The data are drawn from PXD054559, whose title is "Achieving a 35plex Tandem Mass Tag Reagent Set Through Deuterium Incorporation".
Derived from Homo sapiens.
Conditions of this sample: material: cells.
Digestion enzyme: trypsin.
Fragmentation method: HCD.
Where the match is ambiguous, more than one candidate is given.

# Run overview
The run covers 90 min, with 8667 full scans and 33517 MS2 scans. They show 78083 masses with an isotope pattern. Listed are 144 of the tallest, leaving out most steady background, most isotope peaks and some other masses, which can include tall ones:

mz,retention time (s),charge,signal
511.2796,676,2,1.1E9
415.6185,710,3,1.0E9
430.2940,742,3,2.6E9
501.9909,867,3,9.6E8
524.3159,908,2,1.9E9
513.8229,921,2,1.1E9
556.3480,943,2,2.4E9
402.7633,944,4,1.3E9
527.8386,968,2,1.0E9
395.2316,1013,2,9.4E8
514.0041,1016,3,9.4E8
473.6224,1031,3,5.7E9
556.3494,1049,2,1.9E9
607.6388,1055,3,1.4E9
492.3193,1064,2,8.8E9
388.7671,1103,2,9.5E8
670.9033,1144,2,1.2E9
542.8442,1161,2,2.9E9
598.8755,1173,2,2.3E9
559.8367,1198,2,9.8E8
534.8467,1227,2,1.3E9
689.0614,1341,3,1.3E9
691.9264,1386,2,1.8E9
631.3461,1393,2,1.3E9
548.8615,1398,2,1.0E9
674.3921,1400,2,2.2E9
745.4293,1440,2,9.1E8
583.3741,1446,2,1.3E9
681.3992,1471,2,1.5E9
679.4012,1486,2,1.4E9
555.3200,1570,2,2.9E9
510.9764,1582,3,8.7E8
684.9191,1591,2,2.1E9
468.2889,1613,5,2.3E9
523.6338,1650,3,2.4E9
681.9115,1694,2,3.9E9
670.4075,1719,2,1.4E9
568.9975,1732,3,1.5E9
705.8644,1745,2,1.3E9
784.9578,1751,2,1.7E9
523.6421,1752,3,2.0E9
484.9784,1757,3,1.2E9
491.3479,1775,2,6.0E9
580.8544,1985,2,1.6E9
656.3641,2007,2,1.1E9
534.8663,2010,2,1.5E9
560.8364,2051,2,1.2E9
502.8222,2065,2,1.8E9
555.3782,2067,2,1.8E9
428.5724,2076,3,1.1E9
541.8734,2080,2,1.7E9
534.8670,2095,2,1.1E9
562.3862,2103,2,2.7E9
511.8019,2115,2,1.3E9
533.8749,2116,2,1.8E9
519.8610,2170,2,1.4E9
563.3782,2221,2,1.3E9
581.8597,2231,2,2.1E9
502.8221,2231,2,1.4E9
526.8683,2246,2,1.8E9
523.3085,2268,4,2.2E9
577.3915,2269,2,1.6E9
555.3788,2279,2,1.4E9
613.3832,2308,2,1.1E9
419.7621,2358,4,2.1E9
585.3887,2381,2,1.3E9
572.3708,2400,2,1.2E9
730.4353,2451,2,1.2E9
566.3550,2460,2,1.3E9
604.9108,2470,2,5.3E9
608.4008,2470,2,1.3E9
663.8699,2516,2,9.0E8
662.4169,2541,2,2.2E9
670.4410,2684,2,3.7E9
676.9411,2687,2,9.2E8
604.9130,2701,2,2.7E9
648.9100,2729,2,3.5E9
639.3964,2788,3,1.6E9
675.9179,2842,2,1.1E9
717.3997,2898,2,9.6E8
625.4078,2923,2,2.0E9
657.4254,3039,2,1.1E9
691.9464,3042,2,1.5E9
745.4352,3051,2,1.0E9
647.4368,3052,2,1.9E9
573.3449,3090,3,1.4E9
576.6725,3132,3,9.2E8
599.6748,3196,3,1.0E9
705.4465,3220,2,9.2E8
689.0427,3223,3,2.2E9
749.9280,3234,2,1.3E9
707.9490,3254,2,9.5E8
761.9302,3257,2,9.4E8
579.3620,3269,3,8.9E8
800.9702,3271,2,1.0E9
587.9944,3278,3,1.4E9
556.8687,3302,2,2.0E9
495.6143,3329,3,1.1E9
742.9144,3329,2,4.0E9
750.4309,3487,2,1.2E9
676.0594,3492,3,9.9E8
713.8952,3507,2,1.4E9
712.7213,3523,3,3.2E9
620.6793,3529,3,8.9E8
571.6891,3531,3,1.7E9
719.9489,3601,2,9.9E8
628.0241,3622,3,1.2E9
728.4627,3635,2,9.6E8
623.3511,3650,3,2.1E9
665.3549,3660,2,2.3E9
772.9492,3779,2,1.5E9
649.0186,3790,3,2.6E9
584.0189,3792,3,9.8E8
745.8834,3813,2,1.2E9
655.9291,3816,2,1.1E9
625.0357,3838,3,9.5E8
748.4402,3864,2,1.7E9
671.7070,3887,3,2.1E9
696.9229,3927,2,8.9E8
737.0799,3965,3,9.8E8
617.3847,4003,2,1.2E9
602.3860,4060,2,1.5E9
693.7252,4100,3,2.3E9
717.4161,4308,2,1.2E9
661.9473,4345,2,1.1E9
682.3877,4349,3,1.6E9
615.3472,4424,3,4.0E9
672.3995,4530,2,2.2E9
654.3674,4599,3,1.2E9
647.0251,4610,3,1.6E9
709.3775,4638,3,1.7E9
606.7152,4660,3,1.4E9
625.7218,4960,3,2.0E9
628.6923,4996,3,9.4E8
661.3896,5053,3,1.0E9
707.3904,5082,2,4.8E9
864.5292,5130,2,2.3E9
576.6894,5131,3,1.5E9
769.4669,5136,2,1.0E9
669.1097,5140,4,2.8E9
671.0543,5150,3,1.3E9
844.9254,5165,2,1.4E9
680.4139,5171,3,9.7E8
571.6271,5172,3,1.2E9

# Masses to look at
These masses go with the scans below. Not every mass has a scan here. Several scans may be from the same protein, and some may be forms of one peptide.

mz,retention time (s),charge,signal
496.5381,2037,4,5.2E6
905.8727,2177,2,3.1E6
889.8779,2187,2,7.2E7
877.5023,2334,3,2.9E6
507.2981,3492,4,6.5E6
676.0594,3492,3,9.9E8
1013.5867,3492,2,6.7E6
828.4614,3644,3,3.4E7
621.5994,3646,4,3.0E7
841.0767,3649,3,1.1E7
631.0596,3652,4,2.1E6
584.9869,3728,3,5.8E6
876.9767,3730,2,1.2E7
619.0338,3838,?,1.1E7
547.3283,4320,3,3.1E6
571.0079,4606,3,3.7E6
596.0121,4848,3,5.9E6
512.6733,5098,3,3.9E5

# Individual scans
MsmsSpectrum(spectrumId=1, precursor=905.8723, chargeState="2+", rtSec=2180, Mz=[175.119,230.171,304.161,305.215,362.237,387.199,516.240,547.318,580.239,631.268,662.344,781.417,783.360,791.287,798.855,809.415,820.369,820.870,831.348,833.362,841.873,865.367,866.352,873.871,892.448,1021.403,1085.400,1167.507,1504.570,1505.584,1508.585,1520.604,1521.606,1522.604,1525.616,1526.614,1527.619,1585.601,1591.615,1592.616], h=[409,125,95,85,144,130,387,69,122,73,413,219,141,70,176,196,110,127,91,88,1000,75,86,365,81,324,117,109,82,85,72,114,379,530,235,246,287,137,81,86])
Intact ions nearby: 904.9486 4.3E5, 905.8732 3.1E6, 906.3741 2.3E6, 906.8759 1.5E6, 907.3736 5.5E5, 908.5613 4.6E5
Identified fragments: {"y1": 175.119, "y2": 304.161, "cleaved tag": 305.215, "b1": 362.237, "y3-CH4SO": 387.199, "y4-CH4SO": 516.240, "b3": 547.318, "y4": 580.239, "y5-CH4SO": 631.268, "b4": 662.344, "a5": 781.417, "b5": 809.415, "p-CH4SO(2+)": 873.871, "b6-CH4SO": 892.448, "y8-CH4SO": 1085.400, "b8-CH4SO": 1167.507}
Match: [TMTpro]-GANDFM[Oxidation]C[Carbamidomethyl]DEM[Oxidation]ER
Estimated probability: 0.99
Lower-ranked matches: none
Source protein: T-complex protein 1 subunit alpha (TCP1, P17987)

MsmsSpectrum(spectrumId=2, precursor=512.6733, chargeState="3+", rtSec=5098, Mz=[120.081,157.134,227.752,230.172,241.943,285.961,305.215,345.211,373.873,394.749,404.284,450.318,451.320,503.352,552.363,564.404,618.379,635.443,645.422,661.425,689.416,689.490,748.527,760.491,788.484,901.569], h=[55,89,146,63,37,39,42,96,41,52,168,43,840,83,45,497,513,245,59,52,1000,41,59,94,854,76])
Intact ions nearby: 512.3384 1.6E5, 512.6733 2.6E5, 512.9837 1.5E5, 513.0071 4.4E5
Identified fragments: {"cleaved tag": 305.215, "b1": 404.284, "y1": 451.320, "b2": 503.352, "y2": 564.404, "b3": 618.379, "y3": 635.443, "a4": 661.425, "b4": 689.416, "y4": 748.527, "a5": 760.491, "b5": 788.484, "b6": 901.569}
Match: [TMTpro]-VVDAVLAIK[TMTpro]
Estimated probability: 0.99
Lower-ranked matches: none
Source protein: T-complex protein 1 subunit alpha (TCP1, P17987)

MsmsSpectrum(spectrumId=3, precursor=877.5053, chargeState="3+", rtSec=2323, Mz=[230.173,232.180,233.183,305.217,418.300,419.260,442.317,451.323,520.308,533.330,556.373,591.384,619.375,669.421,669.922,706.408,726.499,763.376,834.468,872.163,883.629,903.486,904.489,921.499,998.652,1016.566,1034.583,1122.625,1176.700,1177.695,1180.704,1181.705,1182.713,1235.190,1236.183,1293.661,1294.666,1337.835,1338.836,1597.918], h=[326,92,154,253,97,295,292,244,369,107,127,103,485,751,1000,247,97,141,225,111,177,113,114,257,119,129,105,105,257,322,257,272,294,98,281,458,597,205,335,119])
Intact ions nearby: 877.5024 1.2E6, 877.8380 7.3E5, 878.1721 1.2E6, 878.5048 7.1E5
Identified fragments: {"cleaved tag": 305.217, "b1": 419.260, "y2(2+)": 442.317, "y1": 451.323, "b2": 520.308, "y4(2+)": 556.373, "a3": 591.384, "b3": 619.375, "y6(2+)": 669.421, "y6(2+)+i": 669.922, "b4": 706.408, "b5": 834.468, "y2": 883.629, "b6-H2O": 903.486, "b6-H2O+i": 904.489, "b6": 921.499, "y3": 998.652, "b7-H2O": 1016.566, "b7": 1034.583, "b10": 1293.661, "b10+i": 1294.666, "y6": 1337.835}
Match: [TMTpro]-NTVSQSISGDPEIDK[TMTpro]K[TMTpro]
Estimated probability: 0.90
Lower-ranked matches: none
Source protein: Eukaryotic translation initiation factor 2A (EIF2A, Q9BY44)

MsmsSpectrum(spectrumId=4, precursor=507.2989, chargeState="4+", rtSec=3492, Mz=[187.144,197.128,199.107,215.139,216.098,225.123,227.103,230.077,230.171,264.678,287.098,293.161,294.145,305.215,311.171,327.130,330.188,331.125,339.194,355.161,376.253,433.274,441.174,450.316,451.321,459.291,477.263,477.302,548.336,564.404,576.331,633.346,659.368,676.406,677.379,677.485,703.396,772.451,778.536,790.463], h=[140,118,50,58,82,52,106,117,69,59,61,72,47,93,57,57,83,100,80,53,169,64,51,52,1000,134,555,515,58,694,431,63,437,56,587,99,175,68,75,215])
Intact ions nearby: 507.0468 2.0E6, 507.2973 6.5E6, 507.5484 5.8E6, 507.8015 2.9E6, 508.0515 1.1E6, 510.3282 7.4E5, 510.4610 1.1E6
Identified fragments: {"internal TI-CO": 187.144, "internal TI-H2O": 197.128, "internal TI": 215.139, "internal TN": 216.098, "internal ND": 230.077, "internal NDG": 287.098, "cleaved tag": 305.215, "internal TND": 331.125, "y1": 451.321, "b2": 477.263, "a3": 548.336, "y2": 564.404, "b3": 576.331, "b4-H2O": 659.368, "b4": 677.379, "y3": 677.485, "b5-H2O": 772.451, "y4": 778.536, "b5": 790.463}
Match: [TMTpro]-GDVTITNDGATILK[TMTpro]
Estimated probability: 0.99
Lower-ranked matches: none
Source protein: T-complex protein 1 subunit alpha (TCP1, P17987) (or a close relative)

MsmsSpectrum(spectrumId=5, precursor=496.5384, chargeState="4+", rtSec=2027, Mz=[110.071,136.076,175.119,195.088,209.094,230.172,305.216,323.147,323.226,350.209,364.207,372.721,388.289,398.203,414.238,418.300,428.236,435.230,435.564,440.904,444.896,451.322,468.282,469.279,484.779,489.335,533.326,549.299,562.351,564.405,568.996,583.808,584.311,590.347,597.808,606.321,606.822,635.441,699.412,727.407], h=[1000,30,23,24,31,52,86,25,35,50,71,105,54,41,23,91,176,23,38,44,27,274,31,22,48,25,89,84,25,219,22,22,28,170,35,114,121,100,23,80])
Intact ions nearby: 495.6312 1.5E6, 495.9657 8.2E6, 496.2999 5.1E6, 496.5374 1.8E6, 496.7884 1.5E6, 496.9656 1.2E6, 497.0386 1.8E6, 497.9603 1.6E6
Identified fragments: {"immonium H": 110.071, "internal GH": 195.088, "cleaved tag": 305.216, "internal GHQ": 323.147, "b4(2+)": 364.207, "b1": 418.300, "b5(2+)": 428.236, "y1": 451.322, "b6(2+)": 484.779, "b2": 533.326, "b7(2+)": 549.299, "a3": 562.351, "y2": 564.405, "b3": 590.347, "b8-NH3(2+)": 597.808, "b8(2+)": 606.321, "b8(2+)+i": 606.822, "y3": 635.441, "a4": 699.412, "b4": 727.407}
Match: [TMTpro]-LN[Deamidated]GHQLENHALK[TMTpro]
Estimated probability: 0.99
Lower-ranked matches: none
Source protein: Insulin-like growth factor 2 mRNA-binding protein 1 (IGF2BP1, Q9NZI8)

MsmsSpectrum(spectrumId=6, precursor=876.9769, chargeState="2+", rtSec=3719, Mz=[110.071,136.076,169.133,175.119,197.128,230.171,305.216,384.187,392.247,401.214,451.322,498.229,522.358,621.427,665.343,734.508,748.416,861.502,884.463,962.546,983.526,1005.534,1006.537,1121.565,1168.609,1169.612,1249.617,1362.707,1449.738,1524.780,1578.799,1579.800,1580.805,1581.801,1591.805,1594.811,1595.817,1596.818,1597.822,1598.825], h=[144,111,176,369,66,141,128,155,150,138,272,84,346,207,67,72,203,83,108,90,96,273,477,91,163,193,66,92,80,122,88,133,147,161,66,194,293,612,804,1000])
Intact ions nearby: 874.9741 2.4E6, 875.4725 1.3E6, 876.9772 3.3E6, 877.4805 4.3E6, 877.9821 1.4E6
Identified fragments: {"immonium Y": 136.076, "y1": 175.119, "cleaved tag": 305.216, "y3-NH3": 384.187, "b1": 392.247, "y3": 401.214, "y4-NH3": 498.229, "b4": 748.416, "b5": 861.502, "b6": 962.546, "y8": 1005.534}
Match: [TMTpro]-SLQDLTLYNPER
Estimated probability: 0.99
Lower-ranked matches: none
Source protein: Insulin-like growth factor 2 mRNA-binding protein 1 (IGF2BP1, Q9NZI8)

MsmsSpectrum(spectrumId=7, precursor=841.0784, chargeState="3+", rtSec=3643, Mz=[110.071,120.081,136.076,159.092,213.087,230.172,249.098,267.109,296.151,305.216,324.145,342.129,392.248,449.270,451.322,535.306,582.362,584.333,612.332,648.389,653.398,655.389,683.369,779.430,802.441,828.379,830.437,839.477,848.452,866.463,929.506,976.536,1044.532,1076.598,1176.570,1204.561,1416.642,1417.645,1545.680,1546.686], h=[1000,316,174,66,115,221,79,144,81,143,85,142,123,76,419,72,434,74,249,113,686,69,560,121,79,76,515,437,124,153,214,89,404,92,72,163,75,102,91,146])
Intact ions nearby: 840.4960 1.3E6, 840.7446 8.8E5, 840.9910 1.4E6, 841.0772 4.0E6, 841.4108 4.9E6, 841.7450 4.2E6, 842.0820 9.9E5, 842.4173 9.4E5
Identified fragments: {"immonium H": 110.071, "immonium F": 120.081, "immonium Y": 136.076, "immonium W": 159.092, "internal PD": 213.087, "internal EH-H2O": 249.098, "internal EH": 267.109, "internal HW-CO": 296.151, "cleaved tag": 305.216, "internal HW": 324.145, "internal PDE": 342.129, "b1": 392.248, "b2": 449.270, "y1": 451.322, "y2": 582.362, "a3": 584.333, "b3": 612.332, "y3": 653.398, "b4": 683.369, "a5": 802.441, "b5": 830.437, "y4": 839.477, "b6": 929.506, "y5": 976.536, "b7": 1044.532, "a8": 1176.570, "b8": 1204.561, "b10": 1416.642, "b10+i": 1417.645, "b11": 1545.680, "b11+i": 1546.686}
Match: [TMTpro]-SGYAFVDC[Carbamidomethyl]PDEHWAMK[TMTpro]
Estimated probability: 0.99
Lower-ranked matches: none
Source protein: Insulin-like growth factor 2 mRNA-binding protein 1 (IGF2BP1, Q9NZI8)

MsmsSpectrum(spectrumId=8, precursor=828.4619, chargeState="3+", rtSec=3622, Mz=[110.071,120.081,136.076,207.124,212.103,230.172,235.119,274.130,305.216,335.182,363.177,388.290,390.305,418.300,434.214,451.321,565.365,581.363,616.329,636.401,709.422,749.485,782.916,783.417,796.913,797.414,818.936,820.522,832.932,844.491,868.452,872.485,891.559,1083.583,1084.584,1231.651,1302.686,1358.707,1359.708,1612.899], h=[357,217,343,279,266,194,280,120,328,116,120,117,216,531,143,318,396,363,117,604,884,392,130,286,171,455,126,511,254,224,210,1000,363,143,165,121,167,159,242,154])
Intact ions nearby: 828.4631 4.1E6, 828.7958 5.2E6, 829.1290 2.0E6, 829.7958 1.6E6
Identified fragments: {"immonium H": 110.071, "immonium F": 120.081, "immonium Y": 136.076, "internal PH-CO": 207.124, "internal PN": 212.103, "internal PH": 235.119, "cleaved tag": 305.216, "internal AGPH": 363.177, "a1": 390.305, "b1": 418.300, "y1": 451.321, "y2": 565.365, "b2": 581.363, "y3": 636.401, "b3": 709.422, "y4": 749.485, "b11(2+)": 796.913, "y5": 820.522, "a4": 844.491, "b4": 872.485, "y6": 891.559, "b6": 1083.583, "b6+i": 1084.584, "b9": 1358.707, "b9+i": 1359.708}
Match: [TMTpro]-LYQYPNFAGPHAALANK[TMTpro]
Estimated probability: 0.99
Lower-ranked matches: none
Source protein: Eukaryotic translation initiation factor 2A (EIF2A, Q9BY44)

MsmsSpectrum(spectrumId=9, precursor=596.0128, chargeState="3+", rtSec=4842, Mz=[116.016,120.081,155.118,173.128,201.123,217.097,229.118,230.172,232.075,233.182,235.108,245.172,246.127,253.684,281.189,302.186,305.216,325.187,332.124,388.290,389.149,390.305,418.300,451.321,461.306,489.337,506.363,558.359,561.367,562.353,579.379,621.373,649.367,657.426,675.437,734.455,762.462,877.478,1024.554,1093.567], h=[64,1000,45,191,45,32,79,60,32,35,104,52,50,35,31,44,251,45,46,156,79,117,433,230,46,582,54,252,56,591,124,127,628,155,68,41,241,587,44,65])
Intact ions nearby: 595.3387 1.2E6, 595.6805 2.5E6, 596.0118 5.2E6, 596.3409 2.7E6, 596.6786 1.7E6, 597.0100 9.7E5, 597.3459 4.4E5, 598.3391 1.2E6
Identified fragments: none made
Match: no peptide assigned

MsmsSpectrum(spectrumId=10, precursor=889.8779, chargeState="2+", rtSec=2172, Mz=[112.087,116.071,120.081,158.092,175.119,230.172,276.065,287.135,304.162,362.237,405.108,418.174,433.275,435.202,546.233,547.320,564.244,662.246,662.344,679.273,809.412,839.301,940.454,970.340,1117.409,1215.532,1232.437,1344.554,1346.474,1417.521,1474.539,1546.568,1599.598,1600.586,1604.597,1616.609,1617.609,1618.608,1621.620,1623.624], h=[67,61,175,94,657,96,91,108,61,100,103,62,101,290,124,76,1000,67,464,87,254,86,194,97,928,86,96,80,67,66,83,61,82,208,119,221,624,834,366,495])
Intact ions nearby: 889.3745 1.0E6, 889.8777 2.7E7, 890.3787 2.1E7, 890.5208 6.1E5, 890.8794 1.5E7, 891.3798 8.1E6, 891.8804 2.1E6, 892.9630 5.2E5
Against scan 1, the neutral mass is about 31.99 Da lighter. The peaks in common include that scan's b1, b3, b4, b5, y1 and y2.
Identified fragments: {"immonium R-NH3": 112.087, "immonium F": 120.081, "y1-NH3": 158.092, "y1": 175.119, "internal C[Carbamidomethyl]D": 276.065, "y2-NH3": 287.135, "y2": 304.162, "b1": 362.237, "internal C[Carbamidomethyl]DE": 405.108, "y3-NH3": 418.174, "b2": 433.275, "y3": 435.202, "y4-H2O": 546.233, "b3": 547.320, "y4": 564.244, "y5-NH3": 662.246, "b4": 662.344, "y5": 679.273, "b5": 809.412, "y6": 839.301, "b6": 940.454, "y7": 970.340, "y8": 1117.409, "y9": 1232.437, "b9": 1344.554, "y10": 1346.474, "y11": 1417.521}
Match: [TMTpro]-GANDFMC[Carbamidomethyl]DEMER
Estimated probability: 0.99
Lower-ranked matches: none
Source protein: T-complex protein 1 subunit alpha (TCP1, P17987)

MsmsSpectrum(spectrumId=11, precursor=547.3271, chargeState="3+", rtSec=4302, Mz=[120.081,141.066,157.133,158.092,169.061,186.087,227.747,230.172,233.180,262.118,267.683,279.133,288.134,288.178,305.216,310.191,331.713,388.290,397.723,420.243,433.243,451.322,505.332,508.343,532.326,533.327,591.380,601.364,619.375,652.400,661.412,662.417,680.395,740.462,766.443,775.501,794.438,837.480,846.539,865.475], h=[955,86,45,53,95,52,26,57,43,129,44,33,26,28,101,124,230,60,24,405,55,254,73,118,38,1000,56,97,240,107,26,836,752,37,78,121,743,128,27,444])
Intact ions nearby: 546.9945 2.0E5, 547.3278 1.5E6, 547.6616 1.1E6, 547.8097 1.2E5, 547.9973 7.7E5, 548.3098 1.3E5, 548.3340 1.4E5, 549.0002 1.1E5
Identified fragments: {"immonium F": 120.081, "internal T[Dehydrated]G": 141.066, "internal NA-CO": 158.092, "internal NA": 186.087, "internal FN": 262.118, "cleaved tag": 305.216, "y4(2+)": 331.713, "b1": 420.243, "y1": 451.322, "a2": 505.332, "y2": 508.343, "b2": 533.327, "y3": 591.380, "a3": 652.400, "y4": 662.417, "b3": 680.395, "a4": 766.443, "y5": 775.501, "b4": 794.438, "a5": 837.480, "y6": 846.539, "b5": 865.475}
Match: [TMTpro]-DLFNAIAT[Dehydrated]GK[TMTpro]
Estimated probability: 0.90
Lower-ranked matches: none
Source protein: Catalase (CAT, P04040)

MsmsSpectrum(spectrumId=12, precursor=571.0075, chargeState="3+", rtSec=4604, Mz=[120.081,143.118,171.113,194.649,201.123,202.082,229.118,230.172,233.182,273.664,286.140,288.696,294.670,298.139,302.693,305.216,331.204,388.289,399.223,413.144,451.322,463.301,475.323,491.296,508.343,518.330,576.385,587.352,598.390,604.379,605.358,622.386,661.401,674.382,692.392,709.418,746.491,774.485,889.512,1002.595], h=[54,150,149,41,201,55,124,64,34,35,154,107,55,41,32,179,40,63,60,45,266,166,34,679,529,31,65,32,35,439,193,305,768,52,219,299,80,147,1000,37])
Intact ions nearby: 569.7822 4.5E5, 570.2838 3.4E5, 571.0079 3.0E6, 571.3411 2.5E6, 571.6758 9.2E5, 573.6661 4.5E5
Identified fragments: {"internal IG-CO": 143.118, "internal IG": 171.113, "internal LS": 201.123, "internal SN": 202.082, "internal LD": 229.118, "internal GLD": 286.140, "cleaved tag": 305.216, "internal IGLD": 399.223, "y1": 451.322, "a1": 463.301, "b1": 491.296, "y2": 508.343, "a2": 576.385, "b2": 604.379, "y3-NH3": 605.358, "y3": 622.386, "b3": 661.401, "y4-NH3": 692.392, "y4": 709.418, "a4": 746.491, "b4": 774.485, "b5": 889.512, "b6": 1002.595}
Match: [TMTpro]-WIGLDLSNGK[TMTpro]
Estimated probability: 0.99
Lower-ranked matches: none
Source protein: T-complex protein 1 subunit alpha (TCP1, P17987)

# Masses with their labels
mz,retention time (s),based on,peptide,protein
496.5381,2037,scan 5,[TMTpro]-LN[Deamidated]GHQLENHALK[TMTpro],IGF2BP1
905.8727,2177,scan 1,[TMTpro]-GANDFM[Oxidation]C[Carbamidomethyl]DEM[Oxidation]ER,TCP1
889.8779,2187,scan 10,[TMTpro]-GANDFMC[Carbamidomethyl]DEMER,TCP1
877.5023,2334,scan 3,[TMTpro]-NTVSQSISGDPEIDK[TMTpro]K[TMTpro],EIF2A
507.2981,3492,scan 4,[TMTpro]-GDVTITNDGATILK[TMTpro],TCP1 (or a close relative)
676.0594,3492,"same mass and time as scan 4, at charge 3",[TMTpro]-GDVTITNDGATILK[TMTpro],TCP1 (or a close relative)
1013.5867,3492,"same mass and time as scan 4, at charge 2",[TMTpro]-GDVTITNDGATILK[TMTpro],TCP1 (or a close relative)
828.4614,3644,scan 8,[TMTpro]-LYQYPNFAGPHAALANK[TMTpro],EIF2A
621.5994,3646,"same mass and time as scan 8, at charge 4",[TMTpro]-LYQYPNFAGPHAALANK[TMTpro],EIF2A
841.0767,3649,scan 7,[TMTpro]-SGYAFVDC[Carbamidomethyl]PDEHWAMK[TMTpro],IGF2BP1
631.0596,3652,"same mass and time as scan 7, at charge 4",[TMTpro]-SGYAFVDC[Carbamidomethyl]PDEHWAMK[TMTpro],IGF2BP1
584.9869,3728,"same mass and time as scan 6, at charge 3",[TMTpro]-SLQDLTLYNPER,IGF2BP1
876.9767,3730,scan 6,[TMTpro]-SLQDLTLYNPER,IGF2BP1
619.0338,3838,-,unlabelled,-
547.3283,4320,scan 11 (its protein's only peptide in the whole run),[TMTpro]-DLFNAIAT[Dehydrated]GK[TMTpro],CAT (rests on one peptide)
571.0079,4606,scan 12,[TMTpro]-WIGLDLSNGK[TMTpro],TCP1
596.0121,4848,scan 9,unlabelled,-
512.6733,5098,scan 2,[TMTpro]-VVDAVLAIK[TMTpro],TCP1

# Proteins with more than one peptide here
- Scans 1, 2, 4, 10 and 12: 4 peptides of T-complex protein 1 subunit alpha (TCP1, P17987). These scans cover residues 50-63, 172-180, 379-390 and 485-494 of its 556 residues. 1 of the peptides could also come from a close relative.
- Scans 3 and 8: 2 peptides of Eukaryotic translation initiation factor 2A (EIF2A, Q9BY44). These scans cover residues 200-216 and 521-536 of its 585 residues.
- Scans 5, 6 and 7: 3 peptides of Insulin-like growth factor 2 mRNA-binding protein 1 (IGF2BP1, Q9NZI8). These scans cover residues 37-52, 139-150 and 314-325 of its 577 residues.